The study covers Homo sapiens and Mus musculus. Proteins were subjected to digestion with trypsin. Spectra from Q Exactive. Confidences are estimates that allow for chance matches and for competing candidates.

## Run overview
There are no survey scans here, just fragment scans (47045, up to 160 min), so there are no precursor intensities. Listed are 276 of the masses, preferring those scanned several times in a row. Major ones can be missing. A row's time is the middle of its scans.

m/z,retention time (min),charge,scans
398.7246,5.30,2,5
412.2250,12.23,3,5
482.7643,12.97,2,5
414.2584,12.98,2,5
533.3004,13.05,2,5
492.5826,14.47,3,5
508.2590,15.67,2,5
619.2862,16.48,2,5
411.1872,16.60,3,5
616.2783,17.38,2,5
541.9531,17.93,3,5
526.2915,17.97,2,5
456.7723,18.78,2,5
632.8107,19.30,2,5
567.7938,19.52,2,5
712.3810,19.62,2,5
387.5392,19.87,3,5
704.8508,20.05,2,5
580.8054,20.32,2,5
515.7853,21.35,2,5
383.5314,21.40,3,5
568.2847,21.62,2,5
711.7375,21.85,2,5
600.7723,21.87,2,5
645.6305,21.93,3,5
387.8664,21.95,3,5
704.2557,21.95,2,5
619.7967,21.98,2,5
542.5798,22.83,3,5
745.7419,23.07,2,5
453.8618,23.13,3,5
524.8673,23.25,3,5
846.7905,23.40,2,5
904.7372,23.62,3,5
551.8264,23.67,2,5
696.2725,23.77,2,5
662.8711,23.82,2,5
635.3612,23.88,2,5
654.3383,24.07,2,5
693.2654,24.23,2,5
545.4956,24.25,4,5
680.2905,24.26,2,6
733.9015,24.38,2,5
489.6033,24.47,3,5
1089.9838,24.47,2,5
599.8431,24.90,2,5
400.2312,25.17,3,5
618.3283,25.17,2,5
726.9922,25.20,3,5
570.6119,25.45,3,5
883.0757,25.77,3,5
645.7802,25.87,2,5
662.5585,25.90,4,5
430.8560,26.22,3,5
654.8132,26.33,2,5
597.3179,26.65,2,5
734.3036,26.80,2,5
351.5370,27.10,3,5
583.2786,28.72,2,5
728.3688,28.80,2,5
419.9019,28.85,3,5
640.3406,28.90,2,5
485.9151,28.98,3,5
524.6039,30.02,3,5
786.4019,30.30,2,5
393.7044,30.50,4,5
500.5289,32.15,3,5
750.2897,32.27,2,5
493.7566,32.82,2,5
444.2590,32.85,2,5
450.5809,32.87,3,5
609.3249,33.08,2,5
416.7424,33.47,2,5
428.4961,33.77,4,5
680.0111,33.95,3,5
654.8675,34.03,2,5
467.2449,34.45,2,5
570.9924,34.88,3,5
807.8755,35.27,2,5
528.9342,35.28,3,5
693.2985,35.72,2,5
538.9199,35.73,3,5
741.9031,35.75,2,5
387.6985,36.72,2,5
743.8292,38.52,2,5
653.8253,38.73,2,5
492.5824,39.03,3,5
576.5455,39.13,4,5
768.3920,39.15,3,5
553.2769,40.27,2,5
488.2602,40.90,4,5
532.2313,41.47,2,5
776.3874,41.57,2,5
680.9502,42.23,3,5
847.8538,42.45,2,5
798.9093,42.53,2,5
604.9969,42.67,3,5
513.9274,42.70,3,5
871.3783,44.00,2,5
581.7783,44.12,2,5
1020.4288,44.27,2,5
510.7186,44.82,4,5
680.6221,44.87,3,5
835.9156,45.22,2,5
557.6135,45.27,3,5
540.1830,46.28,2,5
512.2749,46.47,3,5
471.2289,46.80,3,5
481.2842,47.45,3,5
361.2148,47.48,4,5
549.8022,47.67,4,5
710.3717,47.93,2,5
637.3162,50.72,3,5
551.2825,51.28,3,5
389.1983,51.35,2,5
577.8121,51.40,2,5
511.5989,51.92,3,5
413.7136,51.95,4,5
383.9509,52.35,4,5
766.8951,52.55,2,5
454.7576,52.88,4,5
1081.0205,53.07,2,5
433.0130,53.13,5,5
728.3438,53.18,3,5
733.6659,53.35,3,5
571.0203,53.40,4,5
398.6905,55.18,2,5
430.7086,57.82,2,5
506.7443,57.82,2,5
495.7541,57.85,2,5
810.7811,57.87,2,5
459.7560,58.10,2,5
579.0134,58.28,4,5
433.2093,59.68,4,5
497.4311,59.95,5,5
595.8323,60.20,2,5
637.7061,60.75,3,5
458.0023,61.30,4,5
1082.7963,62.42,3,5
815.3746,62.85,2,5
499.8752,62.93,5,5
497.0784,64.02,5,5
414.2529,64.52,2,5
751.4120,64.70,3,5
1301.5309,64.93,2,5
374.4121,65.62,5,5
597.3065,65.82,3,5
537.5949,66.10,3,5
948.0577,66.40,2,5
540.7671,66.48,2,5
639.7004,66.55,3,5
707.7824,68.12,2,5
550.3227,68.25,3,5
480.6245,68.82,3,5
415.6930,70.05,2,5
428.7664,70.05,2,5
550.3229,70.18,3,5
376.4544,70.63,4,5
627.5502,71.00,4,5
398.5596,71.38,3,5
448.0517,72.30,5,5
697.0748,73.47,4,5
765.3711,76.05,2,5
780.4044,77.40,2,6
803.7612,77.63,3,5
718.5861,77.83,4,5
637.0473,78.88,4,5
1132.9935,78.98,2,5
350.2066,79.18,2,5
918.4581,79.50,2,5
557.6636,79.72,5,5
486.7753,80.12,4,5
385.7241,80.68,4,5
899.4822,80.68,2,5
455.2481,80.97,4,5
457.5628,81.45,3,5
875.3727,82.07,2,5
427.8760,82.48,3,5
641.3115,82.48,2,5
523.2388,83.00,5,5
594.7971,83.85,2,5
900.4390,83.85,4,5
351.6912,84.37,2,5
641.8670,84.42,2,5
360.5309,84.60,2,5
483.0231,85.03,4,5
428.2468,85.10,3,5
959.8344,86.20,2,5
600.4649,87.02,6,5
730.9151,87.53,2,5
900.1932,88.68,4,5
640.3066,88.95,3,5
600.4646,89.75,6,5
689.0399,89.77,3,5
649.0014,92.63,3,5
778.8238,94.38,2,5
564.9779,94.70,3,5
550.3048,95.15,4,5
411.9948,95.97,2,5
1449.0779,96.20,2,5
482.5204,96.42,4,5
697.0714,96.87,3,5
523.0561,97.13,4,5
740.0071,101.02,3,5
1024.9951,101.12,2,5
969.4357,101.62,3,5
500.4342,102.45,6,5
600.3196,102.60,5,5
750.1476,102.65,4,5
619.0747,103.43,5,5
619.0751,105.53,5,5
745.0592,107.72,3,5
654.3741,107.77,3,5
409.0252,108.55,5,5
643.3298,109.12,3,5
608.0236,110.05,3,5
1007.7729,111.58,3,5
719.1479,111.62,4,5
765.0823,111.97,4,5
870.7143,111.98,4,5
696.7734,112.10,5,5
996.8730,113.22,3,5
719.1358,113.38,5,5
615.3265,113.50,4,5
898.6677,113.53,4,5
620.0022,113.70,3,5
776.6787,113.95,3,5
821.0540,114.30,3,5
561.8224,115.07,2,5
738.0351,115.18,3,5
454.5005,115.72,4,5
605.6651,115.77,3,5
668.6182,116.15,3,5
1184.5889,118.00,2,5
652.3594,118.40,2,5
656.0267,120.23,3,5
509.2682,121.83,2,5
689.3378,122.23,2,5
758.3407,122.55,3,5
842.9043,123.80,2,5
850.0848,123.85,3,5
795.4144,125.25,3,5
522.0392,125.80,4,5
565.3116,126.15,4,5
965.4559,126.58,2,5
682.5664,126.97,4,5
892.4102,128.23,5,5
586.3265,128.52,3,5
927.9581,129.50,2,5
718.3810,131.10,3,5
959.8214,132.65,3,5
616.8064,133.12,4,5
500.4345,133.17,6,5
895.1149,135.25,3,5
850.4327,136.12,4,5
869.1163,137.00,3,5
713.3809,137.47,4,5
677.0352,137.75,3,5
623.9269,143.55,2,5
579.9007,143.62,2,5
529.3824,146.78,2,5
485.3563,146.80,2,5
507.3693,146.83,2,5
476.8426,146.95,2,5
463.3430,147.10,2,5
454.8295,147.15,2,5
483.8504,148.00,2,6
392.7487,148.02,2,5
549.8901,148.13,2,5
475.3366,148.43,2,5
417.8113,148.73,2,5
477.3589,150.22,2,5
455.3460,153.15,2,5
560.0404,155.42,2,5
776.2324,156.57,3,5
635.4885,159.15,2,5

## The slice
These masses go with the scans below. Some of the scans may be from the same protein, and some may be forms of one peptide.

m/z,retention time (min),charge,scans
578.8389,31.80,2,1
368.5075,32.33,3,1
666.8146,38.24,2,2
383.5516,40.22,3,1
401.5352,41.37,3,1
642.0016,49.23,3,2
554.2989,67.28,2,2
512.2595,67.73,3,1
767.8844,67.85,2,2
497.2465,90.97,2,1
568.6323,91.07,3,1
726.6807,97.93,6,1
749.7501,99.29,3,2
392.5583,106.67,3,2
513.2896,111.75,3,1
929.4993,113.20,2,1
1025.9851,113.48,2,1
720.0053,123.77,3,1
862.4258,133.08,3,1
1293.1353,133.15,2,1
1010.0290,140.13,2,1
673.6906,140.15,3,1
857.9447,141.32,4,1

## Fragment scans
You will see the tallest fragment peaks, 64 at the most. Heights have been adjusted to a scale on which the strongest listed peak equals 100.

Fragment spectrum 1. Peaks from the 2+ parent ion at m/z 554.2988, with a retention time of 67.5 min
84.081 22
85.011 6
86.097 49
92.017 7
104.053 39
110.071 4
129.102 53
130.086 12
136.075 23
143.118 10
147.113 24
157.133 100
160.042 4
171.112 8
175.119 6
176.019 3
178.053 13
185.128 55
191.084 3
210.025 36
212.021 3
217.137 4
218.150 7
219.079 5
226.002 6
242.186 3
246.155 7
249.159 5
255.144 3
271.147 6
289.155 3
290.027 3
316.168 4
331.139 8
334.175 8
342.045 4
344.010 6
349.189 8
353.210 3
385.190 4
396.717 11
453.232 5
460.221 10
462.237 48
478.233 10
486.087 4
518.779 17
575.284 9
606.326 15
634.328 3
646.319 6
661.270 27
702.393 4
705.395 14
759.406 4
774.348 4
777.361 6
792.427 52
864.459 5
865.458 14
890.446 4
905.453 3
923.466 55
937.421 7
Marked peaks:
| m/z | ion |
|---|---|
| 84.081 | imm K-NH3 |
| 86.097 | imm L/I |
| 104.053 | imm M |
| 129.102 | y(1)-H2O |
| 130.086 | y(1)-NH3 |
| 147.113 | y(1) |
| 157.133 | a(2) |
| 185.128 | b(2) |
| 191.084 | internal MS-CO |
| 218.150 | y(2) |
| 219.079 | internal MS |
| 316.168 | b(3) |
| 349.189 | y(3) |
| 385.190 | b(4)-H2O |
| 396.717 | y(7)++ |
| 453.232 | y(8)-H2O++ |
| 460.221 | y(4)-H2O |
| 462.237 | y(8)++ |
| 478.233 | y(4) |
| 518.779 | y(9)++ |
| 606.326 | y(5) |
| 705.395 | y(6) |
| 759.406 | b(7) |
| 792.427 | y(7) |
| 890.446 | b(8) |
| 905.453 | y(8)-H2O |
| 923.466 | y(8) |
First choice: ALMSVKEMAK (confidence 0.99)
Protein: Probable ATP-dependent RNA helicase DDX41 (DDX41, Q9UJV9)

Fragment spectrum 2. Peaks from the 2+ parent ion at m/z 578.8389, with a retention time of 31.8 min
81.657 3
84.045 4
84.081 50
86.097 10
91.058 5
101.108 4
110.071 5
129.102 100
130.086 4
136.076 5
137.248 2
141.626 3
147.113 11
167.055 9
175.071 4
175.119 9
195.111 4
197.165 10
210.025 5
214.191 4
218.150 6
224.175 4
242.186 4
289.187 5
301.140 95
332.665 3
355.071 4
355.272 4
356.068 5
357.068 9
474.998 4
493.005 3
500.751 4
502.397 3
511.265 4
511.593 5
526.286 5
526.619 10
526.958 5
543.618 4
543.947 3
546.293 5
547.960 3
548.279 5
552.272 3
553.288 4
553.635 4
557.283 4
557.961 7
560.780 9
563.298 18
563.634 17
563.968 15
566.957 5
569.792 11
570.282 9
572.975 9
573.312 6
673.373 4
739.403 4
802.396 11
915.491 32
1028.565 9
Marked peaks:
| m/z | ion |
|---|---|
| 84.045 | imm E-H2O |
| 84.081 | imm K-NH3 |
| 86.097 | imm L/I |
| 101.108 | a(1) |
| 129.102 | y(1)-H2O |
| 130.086 | y(1)-NH3 |
| 147.113 | y(1) |
| 214.191 | a(2) |
| 218.150 | y(2) |
| 224.175 | b(2)-H2O |
| 242.186 | b(2) |
| 289.187 | y(3) |
| 355.272 | b(3) |
| 915.491 | y(8) |
| 1028.565 | y(9) |
First choice: KILEQQQAAK (confidence 0.99)
Protein: Uncharacterized protein C19orf47 (C19orf47, Q8N9M1) (or a close relative)

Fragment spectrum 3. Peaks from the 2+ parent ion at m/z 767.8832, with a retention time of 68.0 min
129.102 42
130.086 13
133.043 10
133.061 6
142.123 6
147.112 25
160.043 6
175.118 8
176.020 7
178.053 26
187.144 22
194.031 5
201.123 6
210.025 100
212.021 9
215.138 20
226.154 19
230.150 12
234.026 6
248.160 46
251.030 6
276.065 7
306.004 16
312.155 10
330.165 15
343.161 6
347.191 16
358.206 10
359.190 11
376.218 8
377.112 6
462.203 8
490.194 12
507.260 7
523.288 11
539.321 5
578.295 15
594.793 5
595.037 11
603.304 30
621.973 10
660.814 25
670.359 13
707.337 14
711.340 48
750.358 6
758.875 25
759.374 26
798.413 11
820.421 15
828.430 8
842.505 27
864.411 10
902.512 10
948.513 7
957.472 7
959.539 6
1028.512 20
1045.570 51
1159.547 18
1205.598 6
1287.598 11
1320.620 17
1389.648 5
Marked peaks:
| m/z | ion |
|---|---|
| 129.102 | y(1)-H2O |
| 130.086 | y(1)-NH3 |
| 133.043 | imm C(cam) |
| 147.112 | y(1) |
| 187.144 | a(2) |
| 215.138 | b(2) |
| 226.154 | internal PK |
| 230.150 | y(2)-H2O |
| 248.160 | y(2) |
| 276.065 | internal DC[+57.0215] |
| 312.155 | b(3)-H2O |
| 330.165 | b(3) |
| 358.206 | y(3)-H2O |
| 359.190 | y(3)-NH3 |
| 376.218 | y(3) |
| 377.112 | internal TDC[+57.0215] |
| 462.203 | a(4) |
| 490.194 | b(4) |
| 507.260 | y(4) |
| 523.288 | y(9)++ |
| 539.321 | internal PKLEA |
| 578.295 | y(5) |
| 594.793 | y(10)-NH3++ |
| 603.304 | y(10)++ |
| 660.814 | y(11)++ |
| 670.359 | internal PKLEAM |
| 707.337 | y(6) |
| 711.340 | y(12)++ |
| 758.875 | precursor-H2O++ |
| 759.374 | precursor-NH3++ |
| 820.421 | y(7) |
| 828.430 | b(7) |
| 948.513 | y(8) |
| 957.472 | b(8) |
| 1028.512 | b(9) |
| 1045.570 | y(9) |
| 1159.547 | b(10) |
| 1205.598 | y(10) |
| 1287.598 | b(11) |
| 1320.620 | y(11) |
First choice: ITDC[+57.0215]PKLEAMQTK (confidence 0.99)
Protein: Probable ATP-dependent RNA helicase DDX41 (DDX41, Q9UJV9)

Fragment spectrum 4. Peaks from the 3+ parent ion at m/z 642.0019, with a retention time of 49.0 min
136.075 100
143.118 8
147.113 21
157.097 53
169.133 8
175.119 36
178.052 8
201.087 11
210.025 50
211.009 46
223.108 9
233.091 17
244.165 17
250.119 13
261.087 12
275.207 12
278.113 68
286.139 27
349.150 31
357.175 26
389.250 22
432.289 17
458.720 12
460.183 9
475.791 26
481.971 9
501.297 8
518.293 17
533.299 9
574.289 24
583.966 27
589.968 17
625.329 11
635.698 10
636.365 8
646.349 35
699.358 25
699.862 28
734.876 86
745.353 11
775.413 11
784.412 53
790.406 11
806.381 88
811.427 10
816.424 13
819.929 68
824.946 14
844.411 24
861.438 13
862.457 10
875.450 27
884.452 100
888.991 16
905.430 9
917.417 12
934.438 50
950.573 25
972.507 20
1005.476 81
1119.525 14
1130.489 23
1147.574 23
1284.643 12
Marked peaks:
| m/z | ion |
|---|---|
| 147.113 | y(1) |
| 157.097 | b(2) |
| 286.139 | b(3) |
| 357.175 | b(4) |
| 533.299 | y(4) |
| 574.289 | y(10)++ |
| 589.968 | y(16)+++ |
| 699.358 | y(12)++ |
| 699.862 | y(12)++ iso1 |
| 734.876 | y(13)++ |
| 775.413 | y(14)-H2O++ |
| 784.412 | y(14)++ |
| 790.406 | y(6) |
| 819.929 | y(15)++ |
| 875.450 | y(16)-H2O++ |
| 884.452 | y(16)++ |
| 905.430 | y(7) |
| 1147.574 | y(10) |
First choice: GVEAVAIHGGKDQEERTK (confidence 0.99)
Protein: Probable ATP-dependent RNA helicase DDX41 (DDX41, Q9UJV9)
Likely interfering peptide: YNAQC[+57.0215]QETIR (2+, m/z 641.80): y(1) 175.119, b(2) 278.113, b(3) 349.150, y(3) 389.250, y(4) 518.293, y(5) 646.349, y(6) 806.381, y(7) 934.438, y(8) 1005.476, y(9) 1119.525

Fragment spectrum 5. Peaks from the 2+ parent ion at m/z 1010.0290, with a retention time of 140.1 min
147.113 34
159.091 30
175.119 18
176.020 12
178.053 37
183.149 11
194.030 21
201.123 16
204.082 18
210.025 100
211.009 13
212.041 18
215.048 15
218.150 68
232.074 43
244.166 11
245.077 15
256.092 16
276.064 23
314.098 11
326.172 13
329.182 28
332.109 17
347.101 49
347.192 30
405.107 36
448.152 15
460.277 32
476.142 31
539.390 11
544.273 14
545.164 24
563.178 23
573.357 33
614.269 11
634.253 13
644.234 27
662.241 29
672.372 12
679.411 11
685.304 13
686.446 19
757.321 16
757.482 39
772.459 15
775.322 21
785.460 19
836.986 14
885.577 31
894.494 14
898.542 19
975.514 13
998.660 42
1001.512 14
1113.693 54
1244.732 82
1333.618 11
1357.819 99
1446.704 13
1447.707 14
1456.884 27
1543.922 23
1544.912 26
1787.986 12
Marked peaks:
| m/z | ion |
|---|---|
| 147.113 | y(1) |
| 201.123 | y(2)-NH3 |
| 204.082 | a(2) |
| 218.150 | y(2) |
| 232.074 | b(2) |
| 245.077 | internal DE |
| 276.064 | internal C[+57.0215]D |
| 314.098 | internal DES-H2O |
| 329.182 | y(3)-H2O |
| 332.109 | internal DES |
| 347.101 | b(3) |
| 347.192 | y(3) |
| 405.107 | internal C[+57.0215]DE |
| 448.152 | a(4) |
| 460.277 | y(4) |
| 476.142 | b(4) |
| 545.164 | b(5)-H2O |
| 563.178 | b(5) |
| 573.357 | y(5) |
| 634.253 | a(6) |
| 644.234 | b(6)-H2O |
| 662.241 | b(6) |
| 679.411 | y(12)++ |
| 686.446 | y(6) |
| 757.321 | b(7)-H2O |
| 757.482 | y(7) |
| 772.459 | y(14)++ |
| 775.322 | b(7) |
| 836.986 | y(15)++ |
| 885.577 | y(8) |
| 894.494 | y(16)++ |
| 998.660 | y(9) |
| 1001.512 | precursor-NH3++ |
| 1113.693 | y(10) |
| 1244.732 | y(11) |
| 1333.618 | b(12) |
| 1357.819 | y(12) |
| 1446.704 | b(13) |
| 1447.707 | b(13) iso1 |
| 1456.884 | y(13) |
| 1543.922 | y(14) |
| 1544.912 | y(14) iso1 |
| 1787.986 | y(16) |
First choice: AC[+57.0215]DESVLMDLKALLLEAK (confidence 0.99)
Protein: Probable ATP-dependent RNA helicase DDX41 (DDX41, Q9UJV9)

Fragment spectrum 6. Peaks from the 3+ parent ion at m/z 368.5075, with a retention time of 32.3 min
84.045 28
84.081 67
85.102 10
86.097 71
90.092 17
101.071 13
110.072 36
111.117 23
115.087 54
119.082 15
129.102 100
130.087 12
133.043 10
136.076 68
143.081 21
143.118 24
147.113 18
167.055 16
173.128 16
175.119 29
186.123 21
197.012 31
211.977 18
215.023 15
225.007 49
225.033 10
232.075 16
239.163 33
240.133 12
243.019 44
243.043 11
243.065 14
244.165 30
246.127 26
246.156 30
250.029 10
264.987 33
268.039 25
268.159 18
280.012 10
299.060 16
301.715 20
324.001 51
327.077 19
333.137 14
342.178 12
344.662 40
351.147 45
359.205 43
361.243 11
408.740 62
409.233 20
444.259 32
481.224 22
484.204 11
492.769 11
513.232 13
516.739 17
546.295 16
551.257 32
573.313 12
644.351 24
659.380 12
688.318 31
Marked peaks:
| m/z | ion |
|---|---|
| 86.097 | imm L/I |
| 110.072 | imm H |
| 115.087 | a(2) |
| 133.043 | imm C(cam) |
| 143.081 | b(2) |
| 175.119 | y(1) |
| 344.662 | y(6)++ |
| 481.224 | y(8)++ |
| 516.739 | y(9)++ |
| 551.257 | y(5) |
| 688.318 | y(6) |
First choice: AAC[+57.0215]IHSGMTR (confidence 0.99)
Protein: ATP-dependent DNA helicase Q4 (RECQL4, O94761)

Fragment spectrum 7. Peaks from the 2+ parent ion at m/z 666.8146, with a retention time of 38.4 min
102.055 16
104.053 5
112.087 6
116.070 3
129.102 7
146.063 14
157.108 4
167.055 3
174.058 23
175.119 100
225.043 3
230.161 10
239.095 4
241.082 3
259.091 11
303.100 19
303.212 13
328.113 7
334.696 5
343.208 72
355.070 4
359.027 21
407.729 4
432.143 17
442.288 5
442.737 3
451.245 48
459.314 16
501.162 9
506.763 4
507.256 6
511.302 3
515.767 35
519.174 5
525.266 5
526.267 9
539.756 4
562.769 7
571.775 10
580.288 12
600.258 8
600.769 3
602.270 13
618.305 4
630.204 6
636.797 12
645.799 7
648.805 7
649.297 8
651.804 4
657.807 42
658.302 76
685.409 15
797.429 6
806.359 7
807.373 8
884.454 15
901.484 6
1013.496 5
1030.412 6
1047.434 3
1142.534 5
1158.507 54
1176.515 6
Marked peaks:
| m/z | ion |
|---|---|
| 102.055 | imm E |
| 104.053 | imm M |
| 112.087 | imm R-NH3 |
| 146.063 | a(1) |
| 157.108 | y(1)-H2O |
| 174.058 | b(1) |
| 175.119 | y(1) |
| 241.082 | internal EE-H2O |
| 259.091 | internal EE |
| 303.100 | b(2) |
| 303.212 | y(2) |
| 334.696 | y(5)-NH3++ |
| 343.208 | y(5)++ |
| 407.729 | y(6)++ |
| 432.143 | b(3) |
| 442.288 | y(3)-NH3 |
| 442.737 | y(7)-NH3++ |
| 451.245 | y(7)++ |
| 459.314 | y(3) |
| 501.162 | b(4)-H2O |
| 506.763 | y(8)-H2O++ |
| 507.256 | y(8)-NH3++ |
| 511.302 | internal PERK |
| 515.767 | y(8)++ |
| 519.174 | b(4) |
| 571.775 | y(9)-NH3++ |
| 580.288 | y(9)++ |
| 630.204 | b(5)-H2O |
| 657.807 | precursor-H2O++ |
| 658.302 | precursor-NH3++ |
| 685.409 | y(5) |
| 797.429 | y(6)-NH3 |
| 884.454 | y(7)-NH3 |
| 901.484 | y(7) |
| 1013.496 | y(8)-NH3 |
| 1030.412 | b(8) |
| 1142.534 | y(9)-NH3 |
| 1158.507 | b(9) |
First choice: [+42.0106]-MEESEPERKR (confidence 0.99)
Protein: Probable ATP-dependent RNA helicase DDX41 (DDX41, Q9UJV9)

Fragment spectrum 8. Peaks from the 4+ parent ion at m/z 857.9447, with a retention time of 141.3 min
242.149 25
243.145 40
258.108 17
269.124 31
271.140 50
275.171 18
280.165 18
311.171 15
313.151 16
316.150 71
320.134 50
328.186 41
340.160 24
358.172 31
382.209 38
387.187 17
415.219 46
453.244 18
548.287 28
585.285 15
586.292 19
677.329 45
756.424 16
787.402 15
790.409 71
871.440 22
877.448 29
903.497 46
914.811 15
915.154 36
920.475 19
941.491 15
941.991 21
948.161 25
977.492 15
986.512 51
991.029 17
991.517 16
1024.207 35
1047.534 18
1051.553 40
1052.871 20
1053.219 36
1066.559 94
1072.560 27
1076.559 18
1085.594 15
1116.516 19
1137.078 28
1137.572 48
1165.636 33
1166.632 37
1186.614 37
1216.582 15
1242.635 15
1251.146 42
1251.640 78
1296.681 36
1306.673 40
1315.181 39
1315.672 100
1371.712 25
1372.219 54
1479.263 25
Marked peaks:
| m/z | ion |
|---|---|
| 242.149 | internal IQ |
| 243.145 | a(4) |
| 258.108 | internal QE |
| 271.140 | b(4) |
| 275.171 | y(2) |
| 316.150 | internal SLD |
| 328.186 | internal LDV |
| 340.160 | b(5)-H2O |
| 358.172 | b(5) |
| 387.187 | internal KEE |
| 415.219 | internal SLDV |
| 453.244 | b(6)-H2O |
| 548.287 | y(4) |
| 586.292 | b(7) |
| 677.329 | y(5) |
| 790.409 | y(6) |
| 877.448 | y(14)++ |
| 903.497 | y(7) |
| 914.811 | y(22)+++ |
| 941.491 | y(15)++ |
| 941.991 | y(15)++ iso1 |
| 991.029 | y(16)++ |
| 1052.871 | y(26)+++ |
| 1066.559 | y(8) |
| 1072.560 | y(17)++ |
| 1076.559 | y(27)+++ |
| 1137.078 | y(18)++ |
| 1137.572 | b(12)-NH3 |
| 1165.636 | y(9) |
| 1166.632 | y(9) iso1 |
| 1186.614 | y(19)++ |
| 1242.635 | y(20)-NH3++ |
| 1251.146 | y(20)++ |
| 1251.640 | y(20)++ iso1 |
| 1296.681 | y(10) |
| 1315.181 | y(21)++ |
| 1315.672 | y(21)++ iso1 |
| 1371.712 | y(22)++ |
| 1372.219 | y(22)++ iso1 |
First choice: AGAASLDVIQEVEYVKEEAKMVYLLEC[+57.0215]LQK via the M+2 peak (confidence 0.98)
Protein: Probable ATP-dependent RNA helicase DDX41 (DDX41, Q9UJV9)

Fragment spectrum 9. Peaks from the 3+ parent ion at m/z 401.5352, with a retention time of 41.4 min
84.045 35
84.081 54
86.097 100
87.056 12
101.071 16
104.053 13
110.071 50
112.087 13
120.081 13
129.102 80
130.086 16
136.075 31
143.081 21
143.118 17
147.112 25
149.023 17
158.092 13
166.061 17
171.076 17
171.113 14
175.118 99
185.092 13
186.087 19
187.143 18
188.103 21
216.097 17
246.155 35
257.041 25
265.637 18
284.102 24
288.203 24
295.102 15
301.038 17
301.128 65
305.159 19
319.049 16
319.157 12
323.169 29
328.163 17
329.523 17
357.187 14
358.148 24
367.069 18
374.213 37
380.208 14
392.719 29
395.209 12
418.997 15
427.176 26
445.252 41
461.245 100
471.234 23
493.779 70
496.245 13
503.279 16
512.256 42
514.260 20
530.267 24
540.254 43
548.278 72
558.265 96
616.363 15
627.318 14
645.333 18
Marked peaks:
| m/z | ion |
|---|---|
| 84.045 | imm Q-NH3 |
| 86.097 | imm L/I |
| 101.071 | imm Q |
| 110.071 | imm H |
| 112.087 | imm R-NH3 |
| 136.075 | imm Y |
| 143.118 | internal GL-CO |
| 158.092 | y(1)-NH3 |
| 171.113 | internal GL |
| 175.118 | y(1) |
| 185.092 | internal SP |
| 188.103 | internal SQ-CO |
| 216.097 | internal SQ |
| 246.155 | y(2) |
| 265.637 | y(5)-H2O++ |
| 301.128 | b(2) |
| 319.157 | b(6)-H2O++ |
| 323.169 | y(6)++ |
| 328.163 | b(6)++ |
| 357.187 | y(3)-NH3 |
| 358.148 | b(3) |
| 374.213 | y(3) |
| 461.245 | y(4) |
| 471.234 | b(4) |
| 530.267 | y(5)-H2O |
| 540.254 | b(5)-H2O |
| 548.278 | y(5) |
| 558.265 | b(5) |
| 627.318 | y(6)-H2O |
| 645.333 | y(6) |
First choice: YHGLSPSSQAR (confidence 0.99)
Protein: ATP-dependent DNA helicase Q4 (RECQL4, O94761)

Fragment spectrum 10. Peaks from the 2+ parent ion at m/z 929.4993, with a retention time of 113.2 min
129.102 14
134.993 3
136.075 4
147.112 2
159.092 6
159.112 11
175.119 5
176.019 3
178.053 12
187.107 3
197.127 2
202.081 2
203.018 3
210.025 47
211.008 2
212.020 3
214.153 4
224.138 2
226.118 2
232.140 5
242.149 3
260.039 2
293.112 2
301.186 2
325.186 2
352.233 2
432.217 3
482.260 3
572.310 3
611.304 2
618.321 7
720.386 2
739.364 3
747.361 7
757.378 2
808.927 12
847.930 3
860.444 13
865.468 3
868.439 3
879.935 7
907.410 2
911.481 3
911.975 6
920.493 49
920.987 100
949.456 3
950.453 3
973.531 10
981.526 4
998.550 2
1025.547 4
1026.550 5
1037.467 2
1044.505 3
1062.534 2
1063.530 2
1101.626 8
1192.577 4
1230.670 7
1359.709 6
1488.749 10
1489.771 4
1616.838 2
Marked peaks:
| m/z | ion |
|---|---|
| 159.112 | internal SV-CO |
| 175.119 | y(1) |
| 187.107 | internal SV |
| 214.153 | a(2) |
| 224.138 | b(2)-H2O |
| 232.140 | y(2) |
| 242.149 | b(2) |
| 352.233 | b(3)-H2O |
| 432.217 | y(4) |
| 482.260 | b(4)-NH3 |
| 611.304 | b(5)-NH3 |
| 618.321 | y(6) |
| 739.364 | b(6)-H2O |
| 747.361 | y(7) |
| 757.378 | b(6) |
| 808.927 | y(14)++ |
| 860.444 | y(8) |
| 865.468 | y(15)++ |
| 868.439 | b(7)-NH3 |
| 920.493 | precursor-H2O++ |
| 920.987 | precursor-NH3++ |
| 973.531 | y(9) |
| 981.526 | b(8)-NH3 |
| 998.550 | b(8) |
| 1101.626 | y(10) |
| 1230.670 | y(11) |
| 1359.709 | y(12) |
| 1488.749 | y(13) |
| 1616.838 | y(14) |
First choice: QLKEEEKILESVAEGR (confidence 0.99)
Protein: Probable ATP-dependent RNA helicase DDX41 (DDX41, Q9UJV9)

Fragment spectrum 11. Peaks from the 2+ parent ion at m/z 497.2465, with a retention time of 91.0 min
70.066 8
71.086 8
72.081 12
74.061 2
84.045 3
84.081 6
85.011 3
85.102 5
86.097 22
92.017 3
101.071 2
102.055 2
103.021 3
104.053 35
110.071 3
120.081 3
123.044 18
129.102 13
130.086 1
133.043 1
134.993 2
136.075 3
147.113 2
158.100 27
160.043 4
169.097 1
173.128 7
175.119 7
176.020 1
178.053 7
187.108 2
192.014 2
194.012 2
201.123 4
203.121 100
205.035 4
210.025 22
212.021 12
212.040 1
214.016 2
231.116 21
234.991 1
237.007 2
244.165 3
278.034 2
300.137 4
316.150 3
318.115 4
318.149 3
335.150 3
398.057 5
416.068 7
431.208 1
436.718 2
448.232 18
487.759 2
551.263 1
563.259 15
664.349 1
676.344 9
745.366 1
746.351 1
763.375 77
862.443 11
Marked peaks:
| m/z | ion |
|---|---|
| 72.081 | imm V |
| 86.097 | imm L/I |
| 104.053 | imm M |
| 133.043 | imm C(cam) |
| 169.097 | internal VS-H2O |
| 173.128 | internal SL-CO |
| 175.119 | y(1) |
| 187.108 | internal VS |
| 201.123 | internal SL |
| 203.121 | a(2) |
| 231.116 | b(2) |
| 300.137 | b(3)-H2O |
| 316.150 | internal SLD |
| 318.149 | b(3) |
| 335.150 | y(2) |
| 431.208 | y(3)-NH3 |
| 448.232 | y(3) |
| 563.259 | y(4) |
| 676.344 | y(5) |
| 745.366 | y(6)-H2O |
| 746.351 | y(6)-NH3 |
| 763.375 | y(6) |
| 862.443 | y(7) |
First choice: MVSLDIC[+57.0215]R (confidence 0.99)
Protein: Probable ATP-dependent RNA helicase DDX41 (DDX41, Q9UJV9)

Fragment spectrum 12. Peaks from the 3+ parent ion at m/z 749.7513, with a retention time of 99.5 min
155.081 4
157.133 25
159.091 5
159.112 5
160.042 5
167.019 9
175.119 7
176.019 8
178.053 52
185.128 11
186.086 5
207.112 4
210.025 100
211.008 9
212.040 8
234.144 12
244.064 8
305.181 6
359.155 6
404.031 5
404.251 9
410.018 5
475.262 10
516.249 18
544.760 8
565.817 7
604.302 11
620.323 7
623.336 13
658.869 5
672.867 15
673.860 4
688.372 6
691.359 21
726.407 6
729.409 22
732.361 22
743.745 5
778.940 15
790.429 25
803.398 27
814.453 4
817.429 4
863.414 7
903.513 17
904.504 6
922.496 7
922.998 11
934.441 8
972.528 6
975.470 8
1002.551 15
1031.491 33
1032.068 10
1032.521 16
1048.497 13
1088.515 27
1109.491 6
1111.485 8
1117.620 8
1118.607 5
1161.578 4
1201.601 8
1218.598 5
Marked peaks:
| m/z | ion |
|---|---|
| 157.133 | a(2) |
| 185.128 | b(2) |
| 234.144 | y(2) |
| 305.181 | y(3) |
| 404.251 | y(4) |
| 565.817 | b(10)++ |
| 620.323 | y(6) |
| 623.336 | b(11)++ |
| 672.867 | b(12)++ |
| 688.372 | b(6) |
| 691.359 | y(7) |
| 729.409 | b(13)++ |
| 743.745 | precursor-H2O+++ |
| 778.940 | b(14)++ |
| 790.429 | y(8) |
| 814.453 | b(15)++ |
| 817.429 | b(7) |
| 903.513 | y(9) |
| 922.496 | b(17)++ |
| 922.998 | b(17)++ iso1 |
| 1032.068 | y(19)++ |
| 1117.620 | y(11) |
First choice: AIEAFREGKKDVLVATDVASK (confidence 0.99)
Protein: Probable ATP-dependent RNA helicase DDX41 (DDX41, Q9UJV9)

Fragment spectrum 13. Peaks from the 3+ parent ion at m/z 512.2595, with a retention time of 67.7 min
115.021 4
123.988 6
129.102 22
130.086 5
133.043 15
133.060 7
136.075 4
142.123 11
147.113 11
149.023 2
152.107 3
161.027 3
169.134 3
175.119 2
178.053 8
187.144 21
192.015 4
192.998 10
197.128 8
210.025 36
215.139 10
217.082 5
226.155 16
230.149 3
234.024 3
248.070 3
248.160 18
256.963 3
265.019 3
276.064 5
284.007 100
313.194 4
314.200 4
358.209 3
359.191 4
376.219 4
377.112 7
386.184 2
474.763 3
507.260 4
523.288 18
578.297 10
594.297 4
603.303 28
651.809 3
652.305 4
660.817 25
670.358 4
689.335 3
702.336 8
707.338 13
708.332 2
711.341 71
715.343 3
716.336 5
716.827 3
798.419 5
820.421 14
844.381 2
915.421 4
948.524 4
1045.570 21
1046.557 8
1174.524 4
Same neutral mass as scan 3, at another charge and at about the same time. The peaks in common include scan 3's y(6), y(7), y(8), y(9), y(9)++, y(10)++, y(11)++ and y(12)++.
Marked peaks:
| m/z | ion |
|---|---|
| 129.102 | y(1)-H2O |
| 130.086 | y(1)-NH3 |
| 133.043 | imm C(cam) |
| 147.113 | y(1) |
| 187.144 | a(2) |
| 197.128 | b(2)-H2O |
| 215.139 | b(2) |
| 217.082 | internal TD |
| 226.155 | internal PK |
| 230.149 | y(2)-H2O |
| 248.070 | internal DC[+57.0215]-CO |
| 248.160 | y(2) |
| 276.064 | internal DC[+57.0215] |
| 358.209 | y(3)-H2O |
| 359.191 | y(3)-NH3 |
| 376.219 | y(3) |
| 377.112 | internal TDC[+57.0215] |
| 386.184 | internal C[+57.0215]PK |
| 474.763 | y(8)++ |
| 507.260 | y(4) |
| 523.288 | y(9)++ |
| 578.297 | y(5) |
| 594.297 | y(10)-H2O++ |
| 603.303 | y(10)++ |
| 651.809 | y(11)-H2O++ |
| 652.305 | y(11)-NH3++ |
| 660.817 | y(11)++ |
| 670.358 | internal PKLEAM |
| 689.335 | y(6)-H2O |
| 702.336 | y(12)-H2O++ |
| 707.338 | y(6) |
| 711.341 | y(12)++ |
| 715.343 | b(6) |
| 820.421 | y(7) |
| 948.524 | y(8) |
| 1045.570 | y(9) |
First choice: ITDC[+57.0215]PKLEAMQTK (confidence 0.99)
Protein: Probable ATP-dependent RNA helicase DDX41 (DDX41, Q9UJV9)

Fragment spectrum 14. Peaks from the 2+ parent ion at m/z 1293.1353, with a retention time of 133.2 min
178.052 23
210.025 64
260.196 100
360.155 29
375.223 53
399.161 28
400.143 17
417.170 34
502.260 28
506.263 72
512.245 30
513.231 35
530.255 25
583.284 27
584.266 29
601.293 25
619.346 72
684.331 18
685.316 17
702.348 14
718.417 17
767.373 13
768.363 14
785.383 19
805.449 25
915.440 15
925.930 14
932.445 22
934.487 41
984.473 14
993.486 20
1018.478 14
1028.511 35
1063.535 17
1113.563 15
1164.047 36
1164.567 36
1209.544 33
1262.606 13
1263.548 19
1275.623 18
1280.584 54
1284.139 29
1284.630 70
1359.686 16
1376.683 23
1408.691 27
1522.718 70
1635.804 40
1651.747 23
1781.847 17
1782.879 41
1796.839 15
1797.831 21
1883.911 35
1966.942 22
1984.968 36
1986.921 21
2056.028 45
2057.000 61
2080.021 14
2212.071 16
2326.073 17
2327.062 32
Marked peaks:
| m/z | ion |
|---|---|
| 260.196 | y(2) |
| 360.155 | b(4) |
| 375.223 | y(3) |
| 399.161 | b(5)-H2O |
| 400.143 | b(5)-NH3 |
| 417.170 | b(5) |
| 502.260 | a(6) |
| 506.263 | y(4) |
| 512.245 | b(6)-H2O |
| 513.231 | b(6)-NH3 |
| 530.255 | b(6) |
| 583.284 | b(7)-H2O |
| 584.266 | b(7)-NH3 |
| 601.293 | b(7) |
| 619.346 | y(5) |
| 684.331 | b(8)-H2O |
| 685.316 | b(8)-NH3 |
| 702.348 | b(8) |
| 718.417 | y(6) |
| 785.383 | b(9)-H2O |
| 805.449 | y(7) |
| 925.930 | b(18)-NH3++ |
| 932.445 | b(10)-H2O |
| 934.487 | y(8) |
| 984.473 | y(17)-NH3++ |
| 1028.511 | y(18)++ |
| 1063.535 | b(11) |
| 1113.563 | y(20)++ |
| 1209.544 | y(10) |
| 1263.548 | y(11)-NH3 |
| 1280.584 | y(11) |
| 1284.139 | precursor-H2O++ |
| 1284.630 | precursor-NH3++ |
| 1359.686 | b(14)-NH3 |
| 1408.691 | y(12) |
| 1522.718 | y(13) |
| 1635.804 | y(14) |
| 1651.747 | b(16) |
| 1782.879 | y(15) |
| 1883.911 | y(16) |
| 1966.942 | b(19) |
| 1984.968 | y(17) |
| 2056.028 | y(18) |
| 2080.021 | b(20) |
| 2326.073 | b(22) |
| 2327.062 | b(22) iso1 |
First choice: SGNTGIATTFINKAC[+57.0215]DESVLMDLK (confidence 0.99)
Protein: Probable ATP-dependent RNA helicase DDX41 (DDX41, Q9UJV9)

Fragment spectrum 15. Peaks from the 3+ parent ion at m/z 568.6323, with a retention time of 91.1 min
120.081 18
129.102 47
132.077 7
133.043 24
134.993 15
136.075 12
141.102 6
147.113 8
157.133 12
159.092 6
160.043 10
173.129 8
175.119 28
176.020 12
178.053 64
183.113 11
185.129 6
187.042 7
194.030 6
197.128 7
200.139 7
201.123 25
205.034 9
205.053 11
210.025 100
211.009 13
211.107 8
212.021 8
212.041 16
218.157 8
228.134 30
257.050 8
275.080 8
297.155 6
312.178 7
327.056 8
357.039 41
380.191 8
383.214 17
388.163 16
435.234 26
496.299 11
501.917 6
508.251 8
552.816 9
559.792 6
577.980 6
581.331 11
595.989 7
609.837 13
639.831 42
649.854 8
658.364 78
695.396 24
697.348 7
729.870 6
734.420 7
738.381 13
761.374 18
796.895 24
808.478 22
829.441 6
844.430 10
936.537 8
Marked peaks:
| m/z | ion |
|---|---|
| 133.043 | imm C(cam) |
| 175.119 | y(1) |
| 200.139 | a(2) |
| 211.107 | b(2)-NH3 |
| 228.134 | b(2) |
| 297.155 | internal PAQ |
| 312.178 | y(2) |
| 380.191 | internal PGGPA |
| 383.214 | y(3) |
| 388.163 | b(3) |
| 496.299 | y(4) |
| 508.251 | internal PGGPAQ |
| 552.816 | y(10)++ |
| 581.331 | y(11)++ |
| 609.837 | y(12)++ |
| 649.854 | y(13)-NH3++ |
| 658.364 | y(13)++ |
| 695.396 | y(6) |
| 729.870 | y(14)-NH3++ |
| 738.381 | y(14)++ |
| 808.478 | y(7) |
| 936.537 | y(8) |
First choice: LNC[+57.0215]PGGPAQLQALAHR via the M+1 peak (confidence 0.99)
Protein: ATP-dependent DNA helicase Q4 (RECQL4, O94761)

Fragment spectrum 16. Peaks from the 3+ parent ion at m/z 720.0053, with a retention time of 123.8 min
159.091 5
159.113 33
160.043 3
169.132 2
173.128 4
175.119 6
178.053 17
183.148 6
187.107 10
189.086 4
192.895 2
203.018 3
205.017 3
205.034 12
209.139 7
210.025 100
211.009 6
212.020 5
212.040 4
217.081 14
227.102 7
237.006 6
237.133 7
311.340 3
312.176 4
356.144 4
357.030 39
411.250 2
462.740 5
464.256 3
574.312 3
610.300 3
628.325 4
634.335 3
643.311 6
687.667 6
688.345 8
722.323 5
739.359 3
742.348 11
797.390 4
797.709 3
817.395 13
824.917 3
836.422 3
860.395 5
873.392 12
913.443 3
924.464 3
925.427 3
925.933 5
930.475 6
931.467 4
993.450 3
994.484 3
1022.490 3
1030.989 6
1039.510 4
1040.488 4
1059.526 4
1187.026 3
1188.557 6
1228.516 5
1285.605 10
Marked peaks:
| m/z | ion |
|---|---|
| 175.119 | y(1) |
| 209.139 | a(2) |
| 237.133 | b(2) |
| 312.176 | y(2) |
| 356.144 | internal PEE |
| 411.250 | y(3) |
| 464.256 | b(4) |
| 574.312 | y(4) |
| 610.300 | b(5)-NH3 |
| 643.311 | y(10)++ |
| 688.345 | y(5) |
| 742.348 | b(6) |
| 817.395 | y(6) |
| 873.392 | b(7) |
| 913.443 | y(7)-NH3 |
| 930.475 | y(7) |
| 1059.526 | y(8) |
| 1188.557 | y(9) |
| 1228.516 | b(10) |
| 1285.605 | y(10) |
First choice: HVINYDMPEEIENYVHR (confidence 0.99)
Protein: Probable ATP-dependent RNA helicase DDX41 (DDX41, Q9UJV9)

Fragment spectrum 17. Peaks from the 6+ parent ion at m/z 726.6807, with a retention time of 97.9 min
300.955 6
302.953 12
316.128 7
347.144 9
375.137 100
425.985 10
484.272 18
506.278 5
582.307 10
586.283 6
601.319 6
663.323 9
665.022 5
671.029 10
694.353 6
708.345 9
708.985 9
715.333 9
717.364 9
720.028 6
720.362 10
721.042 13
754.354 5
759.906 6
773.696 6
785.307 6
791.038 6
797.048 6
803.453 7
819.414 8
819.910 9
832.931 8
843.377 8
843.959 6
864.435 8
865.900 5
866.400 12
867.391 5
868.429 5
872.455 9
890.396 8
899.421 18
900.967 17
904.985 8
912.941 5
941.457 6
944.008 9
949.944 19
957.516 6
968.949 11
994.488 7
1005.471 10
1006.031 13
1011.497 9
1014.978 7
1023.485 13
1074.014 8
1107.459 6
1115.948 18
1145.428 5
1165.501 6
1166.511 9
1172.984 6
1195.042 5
Marked peaks:
| m/z | ion |
|---|---|
| 586.283 | b(6) |
| 601.319 | y(10)-NH3++ |
| 671.029 | y(18)+++ |
| 715.333 | b(7) |
| 759.906 | y(13)++ |
| 843.377 | b(8) |
| 872.455 | y(15)++ |
| 900.967 | y(16)++ |
| 957.516 | y(17)++ |
| 1006.031 | y(18)++ |
| 1107.459 | b(21)-NH3++ |
| 1115.948 | b(21)++ |
First choice: KGAAEEEQQDSGSEPRGDEDDIPLGPQSNVSLLDQHQHLK via the M+1 peak (confidence 0.60)
Protein: Probable ATP-dependent RNA helicase DDX41 (DDX41, Q9UJV9), if the peptide is right

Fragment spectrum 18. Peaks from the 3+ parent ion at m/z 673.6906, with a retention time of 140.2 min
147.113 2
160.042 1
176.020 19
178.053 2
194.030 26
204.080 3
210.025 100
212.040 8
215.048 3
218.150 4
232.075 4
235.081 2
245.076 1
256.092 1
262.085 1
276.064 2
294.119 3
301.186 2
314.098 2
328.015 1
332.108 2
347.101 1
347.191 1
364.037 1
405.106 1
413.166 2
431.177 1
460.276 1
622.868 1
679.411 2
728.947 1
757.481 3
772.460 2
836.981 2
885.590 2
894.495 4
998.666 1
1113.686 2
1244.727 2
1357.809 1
The same neutral mass as scan 5, at another charge and at about the same time. The peaks in common include that scan's y(9), y(10), y(11), y(12), y(12)++, y(14)++, y(15)++ and y(16)++.
Marked peaks:
| m/z | ion |
|---|---|
| 147.113 | y(1) |
| 204.080 | a(2) |
| 218.150 | y(2) |
| 232.075 | b(2) |
| 347.101 | b(3) |
| 347.191 | y(3) |
| 460.276 | y(4) |
| 622.868 | y(11)++ |
| 679.411 | y(12)++ |
| 728.947 | y(13)++ |
| 757.481 | y(7) |
| 772.460 | y(14)++ |
| 836.981 | y(15)++ |
| 894.495 | y(16)++ |
| 998.666 | y(9) |
| 1113.686 | y(10) |
| 1244.727 | y(11) |
| 1357.809 | y(12) |
First choice: AC[+57.0215]DESVLMDLKALLLEAK (confidence 0.99)
Protein: Probable ATP-dependent RNA helicase DDX41 (DDX41, Q9UJV9)

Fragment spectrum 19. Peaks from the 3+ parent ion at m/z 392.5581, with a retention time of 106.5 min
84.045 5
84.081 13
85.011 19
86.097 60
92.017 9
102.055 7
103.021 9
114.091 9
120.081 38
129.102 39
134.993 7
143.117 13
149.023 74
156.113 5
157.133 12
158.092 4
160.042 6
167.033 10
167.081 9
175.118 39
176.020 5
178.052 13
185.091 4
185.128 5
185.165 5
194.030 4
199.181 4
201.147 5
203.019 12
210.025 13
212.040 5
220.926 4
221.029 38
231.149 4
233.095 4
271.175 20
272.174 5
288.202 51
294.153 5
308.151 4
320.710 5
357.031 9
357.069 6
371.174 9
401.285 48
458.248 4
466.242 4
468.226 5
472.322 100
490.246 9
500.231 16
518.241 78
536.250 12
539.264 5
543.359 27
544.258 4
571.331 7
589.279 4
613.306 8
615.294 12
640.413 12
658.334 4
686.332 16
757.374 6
Marked peaks:
| m/z | ion |
|---|---|
| 84.045 | imm E-H2O |
| 84.081 | imm K-NH3 |
| 86.097 | imm L/I |
| 102.055 | a(1) |
| 120.081 | imm F |
| 157.133 | internal AI-CO |
| 158.092 | y(1)-NH3 |
| 175.118 | y(1) |
| 185.128 | internal AI |
| 201.147 | y(3)++ |
| 233.095 | a(2) |
| 271.175 | y(2)-NH3 |
| 288.202 | y(2) |
| 308.151 | b(5)-H2O++ |
| 320.710 | y(6)++ |
| 371.174 | b(3)-H2O |
| 401.285 | y(3) |
| 472.322 | y(4) |
| 518.241 | b(4)-H2O |
| 536.250 | b(4) |
| 543.359 | y(5) |
| 615.294 | b(5)-H2O |
| 640.413 | y(6) |
| 686.332 | b(6)-H2O |
| 757.374 | b(7)-H2O |
First choice: EMKFPAAILR (confidence 0.99)
Protein: Probable ATP-dependent RNA helicase DDX41 (DDX41, Q9UJV9)

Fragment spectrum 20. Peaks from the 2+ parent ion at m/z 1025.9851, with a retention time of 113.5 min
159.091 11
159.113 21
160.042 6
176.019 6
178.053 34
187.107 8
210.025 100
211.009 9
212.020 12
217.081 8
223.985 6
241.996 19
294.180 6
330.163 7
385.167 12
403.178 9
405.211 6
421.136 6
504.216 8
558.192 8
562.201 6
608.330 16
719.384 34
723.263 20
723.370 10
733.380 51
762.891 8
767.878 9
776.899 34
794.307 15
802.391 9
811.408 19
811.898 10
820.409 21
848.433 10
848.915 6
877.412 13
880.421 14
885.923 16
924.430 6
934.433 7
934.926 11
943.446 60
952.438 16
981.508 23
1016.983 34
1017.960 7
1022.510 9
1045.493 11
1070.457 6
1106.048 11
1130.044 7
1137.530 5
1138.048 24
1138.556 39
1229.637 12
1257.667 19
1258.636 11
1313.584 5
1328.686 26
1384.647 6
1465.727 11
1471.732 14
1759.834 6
Marked peaks:
| m/z | ion |
|---|---|
| 159.113 | internal VS-CO |
| 187.107 | internal VS |
| 421.136 | internal SSMD |
| 723.263 | y(6) |
| 733.380 | b(13)++ |
| 767.878 | b(14)-H2O++ |
| 776.899 | b(14)++ |
| 794.307 | y(7) |
| 811.408 | b(15)-H2O++ |
| 811.898 | b(15)-NH3++ |
| 820.409 | b(15)++ |
| 877.412 | y(15)++ |
| 885.923 | b(16)++ |
| 934.433 | b(17)-H2O++ |
| 934.926 | b(17)-NH3++ |
| 943.446 | b(17)++ |
| 981.508 | b(9) |
| 1016.983 | precursor-H2O++ |
| 1070.457 | y(9) |
| 1257.667 | b(11) |
| 1313.584 | y(11) |
| 1328.686 | b(12) |
| 1465.727 | b(13) |
First choice: [-17.0265]-QVSNIGRKDYLAHSSMDF (confidence 0.99)
Protein: Probable ATP-dependent RNA helicase DDX41 (DDX41, Q9UJV9)

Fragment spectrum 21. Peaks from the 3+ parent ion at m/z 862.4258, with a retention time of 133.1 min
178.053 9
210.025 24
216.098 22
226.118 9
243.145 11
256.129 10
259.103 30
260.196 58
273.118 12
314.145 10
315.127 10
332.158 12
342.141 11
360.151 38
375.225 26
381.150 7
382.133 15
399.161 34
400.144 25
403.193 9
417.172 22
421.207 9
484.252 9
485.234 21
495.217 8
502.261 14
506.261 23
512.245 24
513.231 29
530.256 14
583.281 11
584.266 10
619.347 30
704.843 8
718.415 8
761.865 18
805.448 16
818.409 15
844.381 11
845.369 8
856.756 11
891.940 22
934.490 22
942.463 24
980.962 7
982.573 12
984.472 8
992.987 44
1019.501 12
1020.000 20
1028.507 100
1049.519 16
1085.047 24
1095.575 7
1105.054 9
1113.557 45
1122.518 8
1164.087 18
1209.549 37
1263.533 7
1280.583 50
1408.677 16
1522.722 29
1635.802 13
Same neutral mass as scan 14, at another charge and at about the same time. Shared peaks include scan 14's y(8), y(10), y(11), y(12), y(13), y(14), y(18)++ and y(20)++.
Marked peaks:
| m/z | ion |
|---|---|
| 216.098 | internal NT |
| 243.145 | internal NK |
| 259.103 | b(3) |
| 260.196 | y(2) |
| 273.118 | internal GNT |
| 332.158 | a(4) |
| 342.141 | b(4)-H2O |
| 360.151 | b(4) |
| 375.225 | y(3) |
| 399.161 | b(5)-H2O |
| 400.144 | b(5)-NH3 |
| 417.172 | b(5) |
| 421.207 | internal ATTF |
| 502.261 | a(6) |
| 506.261 | y(4) |
| 512.245 | b(6)-H2O |
| 513.231 | b(6)-NH3 |
| 530.256 | b(6) |
| 583.281 | b(7)-H2O |
| 584.266 | b(7)-NH3 |
| 619.347 | y(5) |
| 704.843 | y(12)++ |
| 718.415 | y(6) |
| 761.865 | y(13)++ |
| 805.448 | y(7) |
| 818.409 | y(14)++ |
| 891.940 | y(15)++ |
| 934.490 | y(8) |
| 942.463 | y(16)++ |
| 984.472 | y(17)-NH3++ |
| 992.987 | y(17)++ |
| 1019.501 | y(18)-H2O++ |
| 1020.000 | y(18)-NH3++ |
| 1028.507 | y(18)++ |
| 1049.519 | y(9) |
| 1085.047 | y(19)++ |
| 1105.054 | y(20)-NH3++ |
| 1113.557 | y(20)++ |
| 1164.087 | y(21)++ |
| 1209.549 | y(10) |
| 1280.583 | y(11) |
| 1408.677 | y(12) |
| 1522.722 | y(13) |
| 1635.802 | y(14) |
First choice: SGNTGIATTFINKAC[+57.0215]DESVLMDLK (confidence 0.99)
Protein: Probable ATP-dependent RNA helicase DDX41 (DDX41, Q9UJV9)

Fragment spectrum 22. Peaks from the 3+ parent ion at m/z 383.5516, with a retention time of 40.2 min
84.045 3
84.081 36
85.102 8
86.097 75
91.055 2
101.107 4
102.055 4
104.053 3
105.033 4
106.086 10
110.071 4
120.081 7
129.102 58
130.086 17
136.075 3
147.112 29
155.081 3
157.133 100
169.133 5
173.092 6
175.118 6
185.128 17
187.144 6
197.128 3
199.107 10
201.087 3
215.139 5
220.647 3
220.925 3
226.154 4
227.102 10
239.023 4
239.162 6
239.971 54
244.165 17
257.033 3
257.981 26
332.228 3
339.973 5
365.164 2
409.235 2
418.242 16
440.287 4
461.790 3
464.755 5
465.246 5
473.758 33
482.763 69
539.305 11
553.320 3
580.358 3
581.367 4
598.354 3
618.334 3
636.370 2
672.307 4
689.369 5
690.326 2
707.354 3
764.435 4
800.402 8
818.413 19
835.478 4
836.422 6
Marked peaks:
| m/z | ion |
|---|---|
| 84.045 | imm E-H2O |
| 84.081 | imm K-NH3 |
| 86.097 | imm L/I |
| 101.107 | imm K |
| 102.055 | imm E |
| 120.081 | imm F |
| 129.102 | y(1)-H2O |
| 130.086 | y(1)-NH3 |
| 147.112 | y(1) |
| 157.133 | a(2) |
| 173.092 | internal EA-CO |
| 185.128 | b(2) |
| 201.087 | internal EA |
| 332.228 | y(3) |
| 409.235 | y(7)-H2O++ |
| 418.242 | y(7)++ |
| 473.758 | y(8)-H2O++ |
| 482.763 | y(8)++ |
| 539.305 | y(9)++ |
| 764.435 | y(6) |
| 835.478 | y(7) |
First choice: AIEAFREGKK (confidence 0.99)
Protein: Probable ATP-dependent RNA helicase DDX41 (DDX41, Q9UJV9)

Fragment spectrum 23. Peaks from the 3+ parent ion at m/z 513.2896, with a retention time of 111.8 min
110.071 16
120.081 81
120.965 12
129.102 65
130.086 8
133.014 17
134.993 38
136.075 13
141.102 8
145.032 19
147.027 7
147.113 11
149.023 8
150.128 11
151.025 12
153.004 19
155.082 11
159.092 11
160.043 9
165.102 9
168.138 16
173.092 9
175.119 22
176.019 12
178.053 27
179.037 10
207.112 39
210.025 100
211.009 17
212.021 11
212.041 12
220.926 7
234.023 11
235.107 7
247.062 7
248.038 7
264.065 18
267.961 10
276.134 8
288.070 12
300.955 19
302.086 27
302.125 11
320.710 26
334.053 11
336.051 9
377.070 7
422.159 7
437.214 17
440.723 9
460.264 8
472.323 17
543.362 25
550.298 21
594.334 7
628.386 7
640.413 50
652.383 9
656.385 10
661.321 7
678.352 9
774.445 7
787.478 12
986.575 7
Compared with scan 19, this peptide measures about 362.19 Da heavier. Recurring here: scan 19's y(1), y(4), y(5), y(6) and y(6)++.
Marked peaks:
| m/z | ion |
|---|---|
| 120.081 | imm F |
| 175.119 | y(1) |
| 207.112 | a(2) |
| 235.107 | b(2) |
| 320.710 | y(6)++ |
| 440.723 | b(7)-H2O++ |
| 472.323 | y(4) |
| 543.362 | y(5) |
| 640.413 | y(6) |
| 652.383 | y(11)++ |
| 787.478 | y(7) |
First choice: SFKEMKFPAAILR (confidence 0.99)
Protein: Probable ATP-dependent RNA helicase DDX41 (DDX41, Q9UJV9)

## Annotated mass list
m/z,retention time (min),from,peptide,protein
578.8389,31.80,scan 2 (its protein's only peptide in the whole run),KILEQQQAAK,C19orf47 (or a close relative) (rests on one peptide)
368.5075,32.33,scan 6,AAC[+57.0215]IHSGMTR,RECQL4
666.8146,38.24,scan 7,[+42.0106]-MEESEPERKR,DDX41
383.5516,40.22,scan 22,AIEAFREGKK,DDX41
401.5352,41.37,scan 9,YHGLSPSSQAR,RECQL4
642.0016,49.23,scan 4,GVEAVAIHGGKDQEERTK,DDX41
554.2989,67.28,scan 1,ALMSVKEMAK,DDX41
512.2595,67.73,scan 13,ITDC[+57.0215]PKLEAMQTK,DDX41
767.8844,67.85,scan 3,ITDC[+57.0215]PKLEAMQTK,DDX41
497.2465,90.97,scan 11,MVSLDIC[+57.0215]R,DDX41
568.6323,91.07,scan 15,LNC[+57.0215]PGGPAQLQALAHR via the M+1 peak,RECQL4
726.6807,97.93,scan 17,KGAAEEEQQDSGSEPRGDEDDIPLGPQSNVSLLDQHQHLK via the M+1 peak (uncertain),"DDX41, if the peptide is right"
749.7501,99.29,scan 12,AIEAFREGKKDVLVATDVASK,DDX41
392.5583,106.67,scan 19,EMKFPAAILR,DDX41
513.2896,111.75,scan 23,SFKEMKFPAAILR,DDX41
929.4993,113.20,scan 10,QLKEEEKILESVAEGR,DDX41
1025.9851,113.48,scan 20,[-17.0265]-QVSNIGRKDYLAHSSMDF,DDX41
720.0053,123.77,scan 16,HVINYDMPEEIENYVHR,DDX41
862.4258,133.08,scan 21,SGNTGIATTFINKAC[+57.0215]DESVLMDLK,DDX41
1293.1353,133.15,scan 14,SGNTGIATTFINKAC[+57.0215]DESVLMDLK,DDX41
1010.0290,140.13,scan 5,AC[+57.0215]DESVLMDLKALLLEAK,DDX41
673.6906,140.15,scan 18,AC[+57.0215]DESVLMDLKALLLEAK,DDX41
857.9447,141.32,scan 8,AGAASLDVIQEVEYVKEEAKMVYLLEC[+57.0215]LQK via the M+2 peak,DDX41

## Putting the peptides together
- Scans 1, 3, 4, 5, 7, 8, 10, 11, 12, 13, 14, 16, 18, 19, 20, 21, 22 and 23: 15 peptides of Probable ATP-dependent RNA helicase DDX41 (DDX41, Q9UJV9). These scans cover residues 1-10, 109-134, 182-194, 332-339, 401-430, 456-494, 503-519, 526-556 and 592-622 of its 622 residues. Scan 17 may belong here too.
- Scans 6, 9 and 15: 3 peptides of ATP-dependent DNA helicase Q4 (RECQL4, O94761). These scans cover residues 319-329, 550-559 and 947-962 of its 1208 residues.